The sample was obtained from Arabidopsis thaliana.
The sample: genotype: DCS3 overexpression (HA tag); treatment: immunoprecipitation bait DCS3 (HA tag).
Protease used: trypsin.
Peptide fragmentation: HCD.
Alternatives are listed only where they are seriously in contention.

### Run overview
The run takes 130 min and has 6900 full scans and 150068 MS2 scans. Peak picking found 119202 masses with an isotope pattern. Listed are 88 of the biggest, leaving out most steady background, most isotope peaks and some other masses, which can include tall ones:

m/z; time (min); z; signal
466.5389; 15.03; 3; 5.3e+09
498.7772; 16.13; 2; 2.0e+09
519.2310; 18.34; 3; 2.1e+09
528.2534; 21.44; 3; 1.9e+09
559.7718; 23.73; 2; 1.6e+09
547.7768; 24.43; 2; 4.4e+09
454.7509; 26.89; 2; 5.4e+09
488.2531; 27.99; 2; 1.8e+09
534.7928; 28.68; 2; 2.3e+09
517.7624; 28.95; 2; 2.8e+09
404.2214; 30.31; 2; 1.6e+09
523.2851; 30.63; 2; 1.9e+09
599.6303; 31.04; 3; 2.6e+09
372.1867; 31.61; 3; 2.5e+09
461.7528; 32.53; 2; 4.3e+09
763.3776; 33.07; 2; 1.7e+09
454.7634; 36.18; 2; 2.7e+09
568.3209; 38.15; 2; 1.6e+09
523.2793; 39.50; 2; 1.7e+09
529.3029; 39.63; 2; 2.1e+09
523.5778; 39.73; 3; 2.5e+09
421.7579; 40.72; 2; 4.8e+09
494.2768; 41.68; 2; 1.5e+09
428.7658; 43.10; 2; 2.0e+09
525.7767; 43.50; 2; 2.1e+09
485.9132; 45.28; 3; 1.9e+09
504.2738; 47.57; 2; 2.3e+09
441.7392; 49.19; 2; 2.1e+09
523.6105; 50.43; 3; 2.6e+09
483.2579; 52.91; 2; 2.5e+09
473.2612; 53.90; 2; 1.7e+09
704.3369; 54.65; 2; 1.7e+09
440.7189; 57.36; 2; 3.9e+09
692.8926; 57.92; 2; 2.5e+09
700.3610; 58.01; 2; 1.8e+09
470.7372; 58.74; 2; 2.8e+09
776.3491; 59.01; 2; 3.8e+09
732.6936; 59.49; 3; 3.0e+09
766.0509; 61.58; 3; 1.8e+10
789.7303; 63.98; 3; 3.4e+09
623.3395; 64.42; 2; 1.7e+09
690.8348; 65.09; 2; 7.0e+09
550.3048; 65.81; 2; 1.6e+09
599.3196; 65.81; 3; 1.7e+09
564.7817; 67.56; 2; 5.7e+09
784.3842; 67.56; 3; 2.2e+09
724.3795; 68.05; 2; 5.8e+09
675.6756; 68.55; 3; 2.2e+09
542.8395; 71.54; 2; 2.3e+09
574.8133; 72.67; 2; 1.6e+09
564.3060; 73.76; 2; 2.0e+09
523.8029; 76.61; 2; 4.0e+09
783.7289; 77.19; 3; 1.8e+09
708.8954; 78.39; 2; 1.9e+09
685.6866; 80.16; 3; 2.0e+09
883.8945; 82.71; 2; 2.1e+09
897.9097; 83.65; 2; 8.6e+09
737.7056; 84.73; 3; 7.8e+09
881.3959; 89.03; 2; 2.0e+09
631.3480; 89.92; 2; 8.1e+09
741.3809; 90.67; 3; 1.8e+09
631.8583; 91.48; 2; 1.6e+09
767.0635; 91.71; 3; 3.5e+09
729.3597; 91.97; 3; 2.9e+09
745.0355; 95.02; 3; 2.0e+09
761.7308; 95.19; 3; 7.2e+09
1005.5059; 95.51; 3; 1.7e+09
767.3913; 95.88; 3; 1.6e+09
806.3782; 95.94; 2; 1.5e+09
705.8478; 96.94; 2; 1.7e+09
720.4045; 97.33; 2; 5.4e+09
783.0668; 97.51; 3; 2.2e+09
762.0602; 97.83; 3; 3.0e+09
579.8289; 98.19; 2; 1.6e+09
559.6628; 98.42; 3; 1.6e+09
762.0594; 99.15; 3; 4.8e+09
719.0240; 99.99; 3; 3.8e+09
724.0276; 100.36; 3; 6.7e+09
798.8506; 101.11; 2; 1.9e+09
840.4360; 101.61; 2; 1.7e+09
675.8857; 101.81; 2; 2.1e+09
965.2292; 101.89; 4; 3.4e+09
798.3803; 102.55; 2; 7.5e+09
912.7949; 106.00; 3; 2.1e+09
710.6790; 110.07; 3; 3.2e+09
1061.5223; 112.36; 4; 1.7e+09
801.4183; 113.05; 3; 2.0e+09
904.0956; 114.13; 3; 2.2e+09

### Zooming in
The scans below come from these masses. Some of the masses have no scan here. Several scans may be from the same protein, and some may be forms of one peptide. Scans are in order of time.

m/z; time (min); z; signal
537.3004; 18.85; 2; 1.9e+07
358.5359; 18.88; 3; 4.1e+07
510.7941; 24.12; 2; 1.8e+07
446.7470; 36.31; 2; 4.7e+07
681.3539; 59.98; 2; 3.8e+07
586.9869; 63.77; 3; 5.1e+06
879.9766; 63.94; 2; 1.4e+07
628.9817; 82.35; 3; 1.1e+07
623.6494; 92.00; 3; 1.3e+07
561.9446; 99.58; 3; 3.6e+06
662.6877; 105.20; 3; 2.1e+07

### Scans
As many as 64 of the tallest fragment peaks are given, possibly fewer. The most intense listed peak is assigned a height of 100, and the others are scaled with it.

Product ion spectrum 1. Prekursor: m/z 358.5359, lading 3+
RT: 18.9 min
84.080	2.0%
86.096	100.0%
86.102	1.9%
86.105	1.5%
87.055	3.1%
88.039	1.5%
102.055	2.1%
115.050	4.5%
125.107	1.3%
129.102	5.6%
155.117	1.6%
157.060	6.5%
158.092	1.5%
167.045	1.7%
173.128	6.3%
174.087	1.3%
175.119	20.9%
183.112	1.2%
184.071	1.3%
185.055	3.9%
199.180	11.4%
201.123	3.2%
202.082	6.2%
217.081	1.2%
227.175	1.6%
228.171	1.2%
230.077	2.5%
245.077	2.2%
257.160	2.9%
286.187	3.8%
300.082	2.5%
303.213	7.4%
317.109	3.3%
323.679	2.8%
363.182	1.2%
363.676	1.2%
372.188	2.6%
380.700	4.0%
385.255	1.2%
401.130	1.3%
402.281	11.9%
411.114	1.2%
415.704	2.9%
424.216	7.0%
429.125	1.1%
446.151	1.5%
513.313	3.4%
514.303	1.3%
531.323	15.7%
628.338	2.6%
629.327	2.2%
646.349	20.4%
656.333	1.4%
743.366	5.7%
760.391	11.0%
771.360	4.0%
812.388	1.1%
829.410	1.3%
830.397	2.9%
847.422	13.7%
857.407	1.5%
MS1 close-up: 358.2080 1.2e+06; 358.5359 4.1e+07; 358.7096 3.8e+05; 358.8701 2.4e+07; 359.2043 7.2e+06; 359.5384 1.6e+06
Marked peaks: 175.119 -> y1 +R, 303.213 -> y2 +K, 402.281 -> y3 +V, 531.323 -> y4 +E, 646.349 -> y5 +D, 323.679 -> y5^2+, 760.391 -> y6 +N, 380.700 -> y6^2+, 847.422 -> y7 +S, 424.216 -> y7^2+, 227.175 -> b2 +IL, 158.092 -> y1-NH3, 286.187 -> y2-NH3, 385.255 -> y3-NH3, 513.313 -> y4-H2O, 257.160 -> y4-H2O^2+, 628.338 -> y5-H2O, 629.327 -> y5-NH3, 743.366 -> y6-NH3, 372.188 -> y6-NH3^2+, 829.410 -> y7-H2O, 830.397 -> y7-NH3, 415.704 -> y7-NH3^2+, 199.180 -> a2, 173.128 -> internal LS-CO, 174.087 -> internal SN-CO, 183.112 -> internal LS-H2O, 184.071 -> internal SN-H2O, 201.123 -> internal LS, 202.082 -> internal SN, 217.081 -> internal DE-CO, 228.171 -> internal VK, 230.077 -> internal ND, 245.077 -> internal DE, 317.109 -> internal SND, 446.151 -> internal SNDE, 84.080 -> imm. K-NH3, 86.096 -> imm. L/I, 87.055 -> imm. N, 88.039 -> imm. D, 102.055 -> imm. E
Match: ILSNDEVKR
Chance of being right: 0.99
Lower-ranked matches: none
From: Protein PLASTID TRANSCRIPTIONALLY ACTIVE 16, chloroplastic (PTAC16, Q9STF2)

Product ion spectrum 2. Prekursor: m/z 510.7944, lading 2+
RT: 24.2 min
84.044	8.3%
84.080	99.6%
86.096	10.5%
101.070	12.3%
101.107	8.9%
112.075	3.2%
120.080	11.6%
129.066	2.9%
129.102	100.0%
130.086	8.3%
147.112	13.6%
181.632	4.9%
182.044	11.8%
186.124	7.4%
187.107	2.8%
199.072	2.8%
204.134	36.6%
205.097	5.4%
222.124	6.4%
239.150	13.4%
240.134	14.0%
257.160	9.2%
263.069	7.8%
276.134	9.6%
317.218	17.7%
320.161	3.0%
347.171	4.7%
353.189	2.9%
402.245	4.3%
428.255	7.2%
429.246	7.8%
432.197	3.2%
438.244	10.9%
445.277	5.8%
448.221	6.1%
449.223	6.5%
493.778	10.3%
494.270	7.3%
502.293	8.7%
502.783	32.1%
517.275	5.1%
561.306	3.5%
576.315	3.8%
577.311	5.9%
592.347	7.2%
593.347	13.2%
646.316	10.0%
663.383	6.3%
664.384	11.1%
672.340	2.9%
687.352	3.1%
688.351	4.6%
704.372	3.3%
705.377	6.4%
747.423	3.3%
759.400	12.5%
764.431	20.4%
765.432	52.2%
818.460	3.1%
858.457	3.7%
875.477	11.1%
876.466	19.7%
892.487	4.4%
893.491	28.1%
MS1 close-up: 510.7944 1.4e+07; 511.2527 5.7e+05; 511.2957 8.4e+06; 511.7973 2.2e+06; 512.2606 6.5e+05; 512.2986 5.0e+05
Marked peaks: 147.112 -> y1 +K, 204.134 -> y2 +G, 317.218 -> y3 +L, 445.277 -> y4 +Q, 592.347 -> y5 +F, 663.383 -> y6 +A, 764.431 -> y7 +T, 892.487 -> y8 +Q, 257.160 -> b2 +KQ, 429.246 -> b4 +TA, 576.315 -> b5 +F, 704.372 -> b6 +Q, 129.102 -> y1-H2O, 130.086 -> y1-NH3, 186.124 -> y2-H2O, 187.107 -> y2-NH3, 239.150 -> b2-H2O, 240.134 -> b2-NH3, 687.352 -> b6-NH3, 101.107 -> a1, 320.161 -> internal TAF, 347.171 -> internal AFQ, 448.221 -> internal QTAF, 84.044 -> imm. Q-NH3, 84.080 -> imm. K-NH3, 86.096 -> imm. L/I, 101.070 -> imm. Q, 120.080 -> imm. F
Match: KQTAFQLGK
Chance of being right: 0.99
Lower-ranked matches: none
From: Protein PLASTID TRANSCRIPTIONALLY ACTIVE 16, chloroplastic (PTAC16, Q9STF2)

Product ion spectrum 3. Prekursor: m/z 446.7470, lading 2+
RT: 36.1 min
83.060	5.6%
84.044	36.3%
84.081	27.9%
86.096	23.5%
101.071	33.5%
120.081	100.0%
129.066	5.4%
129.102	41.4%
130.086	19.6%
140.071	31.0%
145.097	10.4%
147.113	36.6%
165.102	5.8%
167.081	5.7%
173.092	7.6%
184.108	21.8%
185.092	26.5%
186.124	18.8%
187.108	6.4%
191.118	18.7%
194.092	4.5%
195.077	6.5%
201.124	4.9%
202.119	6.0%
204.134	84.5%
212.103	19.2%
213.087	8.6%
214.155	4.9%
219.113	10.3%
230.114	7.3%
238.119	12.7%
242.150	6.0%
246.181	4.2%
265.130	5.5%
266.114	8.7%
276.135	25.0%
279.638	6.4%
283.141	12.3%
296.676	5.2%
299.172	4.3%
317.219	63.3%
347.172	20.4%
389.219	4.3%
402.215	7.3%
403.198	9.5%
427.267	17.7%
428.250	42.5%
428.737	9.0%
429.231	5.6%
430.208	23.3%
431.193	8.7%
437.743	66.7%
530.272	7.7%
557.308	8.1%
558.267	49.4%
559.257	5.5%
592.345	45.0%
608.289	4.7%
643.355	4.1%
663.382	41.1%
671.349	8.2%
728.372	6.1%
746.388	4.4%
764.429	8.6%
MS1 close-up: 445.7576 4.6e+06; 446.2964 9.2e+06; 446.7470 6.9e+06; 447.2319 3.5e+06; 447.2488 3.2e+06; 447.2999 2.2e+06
Against scan 2, this peptide measures about 128.09 Da lighter. Recurring here: that scan's y1, y2, y3, y5, y6 and y7.
Marked peaks: 147.113 -> y1 +K, 204.134 -> y2 +G, 317.219 -> y3 +L, 592.345 -> y5 +FQ, 296.676 -> y5^2+, 663.382 -> y6 +A, 764.429 -> y7 +T, 230.114 -> b2 +QT, 746.388 -> b7, 129.102 -> y1-H2O, 130.086 -> y1-NH3, 186.124 -> y2-H2O, 187.108 -> y2-NH3, 427.267 -> y4-H2O, 428.250 -> y4-NH3, 212.103 -> b2-H2O, 213.087 -> b2-NH3, 283.141 -> b3-H2O, 430.208 -> b4-H2O, 431.193 -> b4-NH3, 558.267 -> b5-H2O, 559.257 -> b5-NH3, 671.349 -> b6-H2O, 728.372 -> b7-H2O, 101.071 -> a1, 202.119 -> a2, 437.743 -> precursor-H2O^2+, 145.097 -> internal TA-CO, 173.092 -> internal TA, 191.118 -> internal AF-CO, 214.155 -> internal QL-CO, 219.113 -> internal AF, 242.150 -> internal QL, 276.135 -> internal FQ, 299.172 -> internal QLG, 347.172 -> internal AFQ, 389.219 -> internal FQL, 84.044 -> imm. Q-NH3, 84.081 -> imm. K-NH3, 86.096 -> imm. L/I, 120.081 -> imm. F
Match: QTAFQLGK
Chance of being right: 0.99
Lower-ranked matches: none
From: Protein PLASTID TRANSCRIPTIONALLY ACTIVE 16, chloroplastic (PTAC16, Q9STF2)

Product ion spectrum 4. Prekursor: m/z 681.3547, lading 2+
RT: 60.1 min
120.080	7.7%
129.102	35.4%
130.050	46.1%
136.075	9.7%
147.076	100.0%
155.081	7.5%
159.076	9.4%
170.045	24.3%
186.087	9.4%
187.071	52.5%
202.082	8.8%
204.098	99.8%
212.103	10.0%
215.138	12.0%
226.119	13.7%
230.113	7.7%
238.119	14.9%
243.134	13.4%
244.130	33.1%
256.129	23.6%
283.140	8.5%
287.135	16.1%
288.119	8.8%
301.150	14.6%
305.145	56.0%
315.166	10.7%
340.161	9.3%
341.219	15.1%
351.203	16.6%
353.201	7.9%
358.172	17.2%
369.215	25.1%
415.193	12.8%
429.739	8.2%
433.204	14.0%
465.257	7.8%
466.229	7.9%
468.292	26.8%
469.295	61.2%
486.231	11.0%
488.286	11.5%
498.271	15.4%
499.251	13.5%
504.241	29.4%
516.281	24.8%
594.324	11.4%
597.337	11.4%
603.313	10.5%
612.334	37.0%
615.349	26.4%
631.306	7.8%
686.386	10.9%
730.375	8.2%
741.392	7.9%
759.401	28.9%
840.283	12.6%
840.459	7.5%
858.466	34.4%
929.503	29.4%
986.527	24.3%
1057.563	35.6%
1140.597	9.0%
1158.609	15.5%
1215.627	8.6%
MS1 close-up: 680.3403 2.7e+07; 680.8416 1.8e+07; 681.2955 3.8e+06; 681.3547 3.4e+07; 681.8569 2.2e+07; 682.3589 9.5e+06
Marked peaks: 147.076 -> y1 +Q, 204.098 -> y2 +G, 305.145 -> y3 +T, 433.204 -> y5 +GA, 504.241 -> y6 +A, 603.313 -> y7 +V, 244.130 -> b2 +KD, 499.251 -> b5 +PGT, 612.334 -> b6 +I, 759.401 -> b7 +F, 858.466 -> b8 +V, 429.739 -> b8^2+, 929.503 -> b9 +A, 465.257 -> b9^2+, 986.527 -> b10 +G, 1057.563 -> b11 +A, 1158.609 -> b12 +T, 1215.627 -> b13 +G, 130.050 -> y1-NH3, 186.087 -> y2-H2O, 187.071 -> y2-NH3, 287.135 -> y3-H2O, 288.119 -> y3-NH3, 358.172 -> y4-H2O, 415.193 -> y5-H2O, 486.231 -> y6-H2O, 226.119 -> b2-H2O, 594.324 -> b6-H2O, 741.392 -> b7-H2O, 840.459 -> b8-H2O, 1140.597 -> b12-H2O, 155.081 -> internal PG, 159.076 -> internal GT, 212.103 -> internal GAT-H2O, 215.138 -> internal TI, 230.113 -> internal GAT, 238.119 -> internal PGT-H2O, 256.129 -> internal PGT, 301.150 -> internal AGAT, 369.215 -> internal PGTI, 516.281 -> internal PGTIF, 615.349 -> internal PGTIFV, 120.080 -> imm. F
Match: KDPGTIFVAGATGQ
Chance of being right: 0.99
Lower-ranked matches: none
From: Protein PLASTID TRANSCRIPTIONALLY ACTIVE 16, chloroplastic (PTAC16, Q9STF2)

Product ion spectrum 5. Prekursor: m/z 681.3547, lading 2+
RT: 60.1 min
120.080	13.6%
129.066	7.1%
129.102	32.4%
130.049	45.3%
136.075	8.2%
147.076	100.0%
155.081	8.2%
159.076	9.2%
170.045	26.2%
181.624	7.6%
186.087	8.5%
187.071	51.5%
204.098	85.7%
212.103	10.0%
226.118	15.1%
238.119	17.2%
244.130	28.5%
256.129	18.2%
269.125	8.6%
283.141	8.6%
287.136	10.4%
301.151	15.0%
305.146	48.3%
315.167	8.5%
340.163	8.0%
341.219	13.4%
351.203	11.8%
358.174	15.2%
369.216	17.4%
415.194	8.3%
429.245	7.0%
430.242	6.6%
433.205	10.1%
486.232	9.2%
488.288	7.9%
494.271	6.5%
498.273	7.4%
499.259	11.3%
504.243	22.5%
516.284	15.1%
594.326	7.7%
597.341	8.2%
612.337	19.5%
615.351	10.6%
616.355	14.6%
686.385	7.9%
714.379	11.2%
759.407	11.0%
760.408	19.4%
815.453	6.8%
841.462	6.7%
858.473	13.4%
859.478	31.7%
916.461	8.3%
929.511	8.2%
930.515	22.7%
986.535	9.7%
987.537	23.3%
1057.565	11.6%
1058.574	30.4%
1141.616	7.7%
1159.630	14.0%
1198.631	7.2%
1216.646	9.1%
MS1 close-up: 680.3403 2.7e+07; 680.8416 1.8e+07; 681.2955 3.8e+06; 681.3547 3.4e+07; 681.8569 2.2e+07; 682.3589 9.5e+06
The same precursor as scan 4 and at about the same time. The peaks in common include that scan's b9, b10, b11, y1, y2, y3, y5 and y6.
Marked peaks: 147.076 -> y1 +Q, 204.098 -> y2 +G, 305.146 -> y3 +T, 433.205 -> y5 +GA, 504.243 -> y6 +A, 244.130 -> b2 +KD, 612.337 -> b6, 759.407 -> b7 +F, 858.473 -> b8 +V, 929.511 -> b9 +A, 986.535 -> b10 +G, 1057.565 -> b11 +A, 129.066 -> y1-H2O, 130.049 -> y1-NH3, 186.087 -> y2-H2O, 187.071 -> y2-NH3, 287.136 -> y3-H2O, 358.174 -> y4-H2O, 415.194 -> y5-H2O, 486.232 -> y6-H2O, 226.118 -> b2-H2O, 594.326 -> b6-H2O, 155.081 -> internal PG, 159.076 -> internal GT, 238.119 -> internal PGT-H2O, 256.129 -> internal PGT, 301.151 -> internal AGAT, 369.216 -> internal PGTI, 516.284 -> internal PGTIF, 615.351 -> internal PGTIFV, 120.080 -> imm. F
Match: KDPGTIFVAGATGQ
Chance of being right: 0.99
Lower-ranked matches: none
From: Protein PLASTID TRANSCRIPTIONALLY ACTIVE 16, chloroplastic (PTAC16, Q9STF2)

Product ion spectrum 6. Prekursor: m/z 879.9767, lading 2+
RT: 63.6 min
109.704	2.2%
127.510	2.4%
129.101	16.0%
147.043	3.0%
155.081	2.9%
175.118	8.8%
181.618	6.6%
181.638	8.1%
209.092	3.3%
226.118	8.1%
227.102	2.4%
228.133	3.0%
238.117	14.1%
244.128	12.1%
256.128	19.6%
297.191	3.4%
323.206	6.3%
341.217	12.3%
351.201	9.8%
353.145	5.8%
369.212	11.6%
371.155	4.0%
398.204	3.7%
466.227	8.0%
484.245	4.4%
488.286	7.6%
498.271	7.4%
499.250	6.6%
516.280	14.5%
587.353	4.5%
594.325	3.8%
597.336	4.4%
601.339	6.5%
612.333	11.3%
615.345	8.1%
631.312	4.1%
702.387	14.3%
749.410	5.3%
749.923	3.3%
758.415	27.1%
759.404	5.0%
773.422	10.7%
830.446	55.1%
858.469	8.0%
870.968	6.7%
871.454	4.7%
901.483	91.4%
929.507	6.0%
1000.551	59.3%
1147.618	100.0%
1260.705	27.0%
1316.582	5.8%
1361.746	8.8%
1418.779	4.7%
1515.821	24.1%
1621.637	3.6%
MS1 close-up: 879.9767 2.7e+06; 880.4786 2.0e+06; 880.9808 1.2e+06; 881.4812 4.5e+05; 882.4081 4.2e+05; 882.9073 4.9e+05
Relative to scan 4, the neutral mass is about 397.24 Da heavier. The peaks in common include scan 4's b2, b5, b6, b7, b8 and b9. Shifted by that mass: scan 4's y2 to 601.339 (y6 here), y3 to 702.387 (y7 here), y5 to 830.446 (y9 here), y6 to 901.483 (y10 here), y7 to 1000.551 (y11 here).
Marked peaks: 175.118 -> y1 +R, 601.339 -> y6, 702.387 -> y7 +T, 773.422 -> y8 +A, 830.446 -> y9 +G, 901.483 -> y10 +A, 1000.551 -> y11 +V, 1147.618 -> y12 +F, 1260.705 -> y13 +I, 1361.746 -> y14 +T, 1418.779 -> y15 +G, 1515.821 -> y16 +P, 758.415 -> y16^2+, 244.128 -> b2 +KD, 398.204 -> b4 +PG, 499.250 -> b5 +T, 612.333 -> b6 +I, 759.404 -> b7 +F, 858.469 -> b8 +V, 929.507 -> b9 +A, 749.410 -> y16-H2O^2+, 226.118 -> b2-H2O, 227.102 -> b2-NH3, 594.325 -> b6-H2O, 870.968 -> precursor-H2O^2+, 871.454 -> precursor-NH3^2+, 155.081 -> internal PG, 228.133 -> internal VAG, 238.117 -> internal PGT-H2O, 256.128 -> internal PGT, 369.212 -> internal PGTI, 371.155 -> internal DPGT, 516.280 -> internal PGTIF, 615.345 -> internal PGTIFV
Match: KDPGTIFVAGATGQAGIR
Chance of being right: 0.99
Lower-ranked matches: none
From: Protein PLASTID TRANSCRIPTIONALLY ACTIVE 16, chloroplastic (PTAC16, Q9STF2)

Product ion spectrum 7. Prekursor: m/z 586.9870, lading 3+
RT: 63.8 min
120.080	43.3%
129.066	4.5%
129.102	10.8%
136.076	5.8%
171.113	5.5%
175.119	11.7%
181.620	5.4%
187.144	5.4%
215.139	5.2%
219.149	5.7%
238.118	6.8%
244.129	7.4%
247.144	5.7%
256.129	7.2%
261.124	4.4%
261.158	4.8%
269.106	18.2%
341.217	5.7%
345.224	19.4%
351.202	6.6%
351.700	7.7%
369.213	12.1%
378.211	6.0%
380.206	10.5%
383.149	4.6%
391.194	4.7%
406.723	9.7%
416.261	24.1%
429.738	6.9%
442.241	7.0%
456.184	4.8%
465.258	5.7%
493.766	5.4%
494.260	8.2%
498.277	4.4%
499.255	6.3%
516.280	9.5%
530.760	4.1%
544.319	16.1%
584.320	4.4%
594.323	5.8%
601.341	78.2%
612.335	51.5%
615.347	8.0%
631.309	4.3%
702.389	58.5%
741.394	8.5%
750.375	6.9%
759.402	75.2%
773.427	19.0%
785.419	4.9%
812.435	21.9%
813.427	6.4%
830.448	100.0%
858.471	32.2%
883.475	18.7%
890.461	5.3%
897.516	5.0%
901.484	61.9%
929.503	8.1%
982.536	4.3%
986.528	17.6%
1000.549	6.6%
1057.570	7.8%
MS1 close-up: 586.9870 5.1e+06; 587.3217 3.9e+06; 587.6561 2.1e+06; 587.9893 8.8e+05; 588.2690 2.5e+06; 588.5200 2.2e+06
The same neutral mass as scan 6, in a different charge state and at about the same time. Shared peaks include scan 6's b9, y1, y6, y7, y8, y9, y10 and y11.
Marked peaks: 175.119 -> y1 +R, 345.224 -> y3 +GI, 416.261 -> y4 +A, 544.319 -> y5 +Q, 601.341 -> y6 +G, 702.389 -> y7 +T, 351.700 -> y7^2+, 773.427 -> y8 +A, 830.448 -> y9 +G, 901.484 -> y10 +A, 1000.549 -> y11 +V, 244.129 -> b2 +KD, 499.255 -> b5 +PGT, 612.335 -> b6 +I, 759.402 -> b7 +F, 380.206 -> b7^2+, 858.471 -> b8 +V, 429.738 -> b8^2+, 929.503 -> b9 +A, 465.258 -> b9^2+, 986.528 -> b10 +G, 493.766 -> b10^2+, 1057.570 -> b11 +A, 584.320 -> y6-NH3, 378.211 -> y8-H2O^2+, 812.435 -> y9-H2O, 813.427 -> y9-NH3, 406.723 -> y9-H2O^2+, 883.475 -> y10-H2O, 442.241 -> y10-H2O^2+, 982.536 -> y11-H2O, 594.323 -> b6-H2O, 741.394 -> b7-H2O, 129.066 -> internal AG, 171.113 -> internal VA, 187.144 -> internal TI-CO, 215.139 -> internal TI, 219.149 -> internal FV-CO, 238.118 -> internal PGT-H2O, 247.144 -> internal FV, 256.129 -> internal PGT, 261.158 -> internal IF, 369.213 -> internal PGTI, 516.280 -> internal PGTIF, 615.347 -> internal PGTIFV, 120.080 -> imm. F
Match: KDPGTIFVAGATGQAGIR
Chance of being right: 0.99
Lower-ranked matches: none
From: Protein PLASTID TRANSCRIPTIONALLY ACTIVE 16, chloroplastic (PTAC16, Q9STF2)

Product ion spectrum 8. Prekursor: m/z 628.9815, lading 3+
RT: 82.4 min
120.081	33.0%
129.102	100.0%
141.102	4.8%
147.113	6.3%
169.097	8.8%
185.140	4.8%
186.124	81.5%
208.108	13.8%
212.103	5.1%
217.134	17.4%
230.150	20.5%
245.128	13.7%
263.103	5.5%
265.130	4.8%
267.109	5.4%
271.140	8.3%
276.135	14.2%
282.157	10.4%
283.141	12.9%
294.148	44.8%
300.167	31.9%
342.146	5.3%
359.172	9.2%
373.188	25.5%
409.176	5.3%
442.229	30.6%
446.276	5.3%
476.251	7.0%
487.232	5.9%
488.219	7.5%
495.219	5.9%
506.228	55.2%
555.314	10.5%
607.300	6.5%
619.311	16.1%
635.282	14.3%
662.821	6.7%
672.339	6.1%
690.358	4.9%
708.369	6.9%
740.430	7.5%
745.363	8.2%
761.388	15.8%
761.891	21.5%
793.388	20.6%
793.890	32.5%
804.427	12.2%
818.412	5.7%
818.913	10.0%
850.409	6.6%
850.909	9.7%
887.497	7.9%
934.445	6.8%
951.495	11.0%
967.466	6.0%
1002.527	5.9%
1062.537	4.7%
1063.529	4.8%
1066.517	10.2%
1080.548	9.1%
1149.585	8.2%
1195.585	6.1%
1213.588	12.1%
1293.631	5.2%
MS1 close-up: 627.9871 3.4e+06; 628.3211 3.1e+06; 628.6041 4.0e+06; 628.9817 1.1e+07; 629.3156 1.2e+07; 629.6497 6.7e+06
Marked peaks: 147.113 -> y1 +K, 294.148 -> y2 +M(ox), 409.176 -> y3 +D, 506.228 -> y4 +P, 619.311 -> y5 +L, 804.427 -> y7 +GK, 951.495 -> y8 +F, 476.251 -> y8^2+, 1066.517 -> y9 +D, 1213.588 -> y10 +F, 607.300 -> y10^2+, 793.388 -> y13^2+ +PFQ, 850.409 -> y14^2+ +N, 186.124 -> b2 +GK, 300.167 -> b3 +N, 672.339 -> b6 +PFQ, 934.445 -> b8 +FD, 690.358 -> b12^2+, 129.102 -> y1-H2O, 230.150 -> y2-CH4SO, 276.135 -> y2-H2O, 488.219 -> y4-H2O, 740.430 -> y7-CH4SO, 1002.527 -> y9-CH4SO, 1149.585 -> y10-CH4SO, 1195.585 -> y10-H2O, 662.821 -> y11-NH3^2+, 761.388 -> y13-CH4SO^2+, 818.412 -> y14-CH4SO^2+, 169.097 -> b2-NH3, 282.157 -> b3-H2O, 283.141 -> b3-NH3, 212.103 -> internal NP, 217.134 -> internal PF-CO, 245.128 -> internal PF, 263.103 -> internal FD, 359.172 -> internal NPF, 373.188 -> internal PFQ, 487.232 -> internal NPFQ, 635.282 -> internal PFQFD, 120.081 -> imm. F, 761.891 -> y13-CH4SO^2+ isotope, 793.890 -> y13^2+ isotope, 818.913 -> y14-CH4SO^2+ isotope, 850.909 -> y14^2+ isotope
Match: GKNPFQFDFGKLPDM(ox)K
Chance of being right: 0.99
Lower-ranked matches: none
From: Protein PLASTID TRANSCRIPTIONALLY ACTIVE 16, chloroplastic (PTAC16, Q9STF2)
Further peaks fit a co-eluting peptide: VVDGAIGAEWLK (2+), giving 442.229 -> b5, 446.276 -> y3, 555.314 -> b6, 887.497 -> y8

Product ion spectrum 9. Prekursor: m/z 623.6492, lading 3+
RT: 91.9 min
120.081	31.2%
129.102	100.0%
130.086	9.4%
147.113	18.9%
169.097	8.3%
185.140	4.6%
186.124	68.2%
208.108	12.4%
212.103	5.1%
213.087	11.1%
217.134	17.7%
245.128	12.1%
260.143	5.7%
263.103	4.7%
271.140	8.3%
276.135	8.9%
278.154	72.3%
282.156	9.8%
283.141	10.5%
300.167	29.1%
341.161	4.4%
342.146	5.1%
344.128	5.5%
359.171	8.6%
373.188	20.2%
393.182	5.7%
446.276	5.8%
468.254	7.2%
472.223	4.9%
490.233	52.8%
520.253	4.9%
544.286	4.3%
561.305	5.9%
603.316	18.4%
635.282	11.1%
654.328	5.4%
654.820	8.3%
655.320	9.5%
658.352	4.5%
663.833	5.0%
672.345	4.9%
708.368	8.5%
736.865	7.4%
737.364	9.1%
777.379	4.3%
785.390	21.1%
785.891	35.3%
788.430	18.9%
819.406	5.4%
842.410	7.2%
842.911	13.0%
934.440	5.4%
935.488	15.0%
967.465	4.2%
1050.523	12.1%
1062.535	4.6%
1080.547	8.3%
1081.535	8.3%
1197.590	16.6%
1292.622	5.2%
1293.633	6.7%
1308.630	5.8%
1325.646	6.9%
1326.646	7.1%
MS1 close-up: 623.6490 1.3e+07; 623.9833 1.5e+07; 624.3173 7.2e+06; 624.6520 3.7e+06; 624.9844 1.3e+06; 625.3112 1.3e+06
Relative to scan 8, this peptide measures about 16.00 Da lighter. The peaks in common include scan 8's b2, b3, b6, b8 and y1. Moved by the same mass: scan 8's y2 to 278.154, y3 to 393.182, y4 to 490.233, y5 to 603.316, y7 to 788.430.
Marked peaks: 147.113 -> y1 +K, 278.154 -> y2 +M, 393.182 -> y3 +D, 490.233 -> y4 +P, 603.316 -> y5 +L, 788.430 -> y7 +GK, 935.488 -> y8 +F, 468.254 -> y8^2+, 1050.523 -> y9 +D, 1197.590 -> y10 +F, 1325.646 -> y11 +Q, 736.865 -> y12^2+ +F, 785.390 -> y13^2+ +P, 842.410 -> y14^2+ +N, 186.124 -> b2 +GK, 300.167 -> b3 +N, 544.286 -> b5 +PF, 672.345 -> b6 +Q, 819.406 -> b7 +F, 934.440 -> b8 +D, 129.102 -> y1-H2O, 130.086 -> y1-NH3, 260.143 -> y2-H2O, 472.223 -> y4-H2O, 1308.630 -> y11-NH3, 654.820 -> y11-NH3^2+, 169.097 -> b2-NH3, 282.156 -> b3-H2O, 283.141 -> b3-NH3, 654.328 -> b6-H2O, 655.320 -> b6-NH3, 212.103 -> internal NP, 213.087 -> internal PD, 217.134 -> internal PF-CO, 245.128 -> internal PF, 263.103 -> internal FD, 276.135 -> internal FQ, 344.128 -> internal PDM, 359.171 -> internal NPF, 373.188 -> internal PFQ, 446.276 -> internal FGKL, 520.253 -> internal PFQF, 635.282 -> internal PFQFD, 120.081 -> imm. F, 737.364 -> y12^2+ isotope, 785.891 -> y13^2+ isotope, 842.911 -> y14^2+ isotope, 1326.646 -> y11 isotope
Match: GKNPFQFDFGKLPDMK
Chance of being right: 0.99
Lower-ranked matches: none
From: Protein PLASTID TRANSCRIPTIONALLY ACTIVE 16, chloroplastic (PTAC16, Q9STF2)

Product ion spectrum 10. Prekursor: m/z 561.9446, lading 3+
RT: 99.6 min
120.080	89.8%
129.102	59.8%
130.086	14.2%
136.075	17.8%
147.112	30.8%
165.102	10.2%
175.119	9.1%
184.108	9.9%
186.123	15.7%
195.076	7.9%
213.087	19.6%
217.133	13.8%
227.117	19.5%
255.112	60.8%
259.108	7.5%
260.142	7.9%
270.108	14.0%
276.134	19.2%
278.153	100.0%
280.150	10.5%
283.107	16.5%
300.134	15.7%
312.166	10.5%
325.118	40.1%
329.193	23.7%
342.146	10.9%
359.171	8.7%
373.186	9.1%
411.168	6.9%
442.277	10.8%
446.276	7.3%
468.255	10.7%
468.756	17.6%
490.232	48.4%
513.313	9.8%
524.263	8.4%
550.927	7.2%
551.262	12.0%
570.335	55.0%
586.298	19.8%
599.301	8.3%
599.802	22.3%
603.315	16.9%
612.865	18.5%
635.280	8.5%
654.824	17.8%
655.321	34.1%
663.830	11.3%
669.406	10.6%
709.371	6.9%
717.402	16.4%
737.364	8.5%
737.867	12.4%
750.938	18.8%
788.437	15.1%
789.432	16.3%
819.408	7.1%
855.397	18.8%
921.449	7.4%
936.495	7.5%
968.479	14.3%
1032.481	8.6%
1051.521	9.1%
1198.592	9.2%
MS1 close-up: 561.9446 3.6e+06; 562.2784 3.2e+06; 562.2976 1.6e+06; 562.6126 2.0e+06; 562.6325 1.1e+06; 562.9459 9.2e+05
Against scan 9, the neutral mass is about 185.11 Da lighter. Recurring here: that scan's y1, y2, y4, y5, y7 and y8^2+. Moved by the same mass: scan 9's b5 to 359.171 (b3 here).
Marked peaks: 147.112 -> y1 +K, 278.153 -> y2 +M, 490.232 -> y4 +PD, 603.315 -> y5 +L, 788.437 -> y7 +GK, 468.255 -> y8^2+ +F, 599.301 -> y10^2+ +FD, 359.171 -> b3 +NPF, 129.102 -> y1-H2O, 130.086 -> y1-NH3, 260.142 -> y2-H2O, 195.076 -> b2-NH3, 342.146 -> b3-NH3, 184.108 -> a2, 373.186 -> internal PFQ, 446.276 -> internal FGKL, 635.280 -> internal PFQFD, 120.080 -> imm. F
Match: NPFQFDFGKLPDMK
Chance of being right: 0.99
Lower-ranked matches: none
From: Protein PLASTID TRANSCRIPTIONALLY ACTIVE 16, chloroplastic (PTAC16, Q9STF2)

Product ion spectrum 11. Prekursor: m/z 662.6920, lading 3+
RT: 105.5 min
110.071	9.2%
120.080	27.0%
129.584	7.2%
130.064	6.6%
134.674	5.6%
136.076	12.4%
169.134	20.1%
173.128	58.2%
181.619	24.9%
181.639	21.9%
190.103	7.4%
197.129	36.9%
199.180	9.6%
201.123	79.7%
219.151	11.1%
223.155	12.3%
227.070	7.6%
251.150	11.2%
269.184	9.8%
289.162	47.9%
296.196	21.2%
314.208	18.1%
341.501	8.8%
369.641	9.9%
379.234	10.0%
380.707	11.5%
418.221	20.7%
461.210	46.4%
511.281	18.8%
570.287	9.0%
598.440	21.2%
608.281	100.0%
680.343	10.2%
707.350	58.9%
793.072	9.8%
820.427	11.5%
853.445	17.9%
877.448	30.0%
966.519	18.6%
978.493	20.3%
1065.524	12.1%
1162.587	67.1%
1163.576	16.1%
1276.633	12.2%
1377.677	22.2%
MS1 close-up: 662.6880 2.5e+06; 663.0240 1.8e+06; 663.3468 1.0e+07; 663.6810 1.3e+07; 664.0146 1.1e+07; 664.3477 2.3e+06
Marked peaks: 289.162 -> y2 +NR, 461.210 -> y4 +GN(deam), 608.281 -> y5 +F, 707.350 -> y6 +V, 820.427 -> y7 +L, 877.448 -> y8 +G, 978.493 -> y9 +T, 1065.524 -> y10 +S, 1162.587 -> y11 +P, 1276.633 -> y12 +N, 1377.677 -> y13 +T, 201.123 -> b2 +SL, 314.208 -> b3 +I, 680.343 -> y13-H2O^2+, 296.196 -> b3-H2O, 173.128 -> a2, 169.134 -> internal PV-CO, 197.129 -> internal PV, 120.080 -> imm. F
Match: SLIPVVTNPSTGLVFGN(deam)NR
Chance of being right: 0.95
Lower-ranked matches: none
From: Protein PLASTID TRANSCRIPTIONALLY ACTIVE 16, chloroplastic (PTAC16, Q9STF2)

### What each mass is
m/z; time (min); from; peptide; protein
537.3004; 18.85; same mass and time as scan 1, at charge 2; ILSNDEVKR; PTAC16
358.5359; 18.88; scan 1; ILSNDEVKR; PTAC16
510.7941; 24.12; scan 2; KQTAFQLGK; PTAC16
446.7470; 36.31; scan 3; QTAFQLGK; PTAC16
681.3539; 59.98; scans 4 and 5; KDPGTIFVAGATGQ; PTAC16
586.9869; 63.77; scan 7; KDPGTIFVAGATGQAGIR; PTAC16
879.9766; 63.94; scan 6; KDPGTIFVAGATGQAGIR; PTAC16
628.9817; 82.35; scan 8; GKNPFQFDFGKLPDM(ox)K; PTAC16
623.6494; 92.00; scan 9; GKNPFQFDFGKLPDMK; PTAC16
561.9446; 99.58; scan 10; NPFQFDFGKLPDMK; PTAC16
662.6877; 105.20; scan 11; SLIPVVTNPSTGLVFGN(deam)NR; PTAC16

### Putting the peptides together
- Scans 1, 2, 3, 4, 5, 6, 7, 8, 9, 10 and 11: 8 peptides of Protein PLASTID TRANSCRIPTIONALLY ACTIVE 16, chloroplastic (PTAC16, Q9STF2). These scans cover residues 32-40, 53-87, 89-106 and 140-148 of its 510 residues.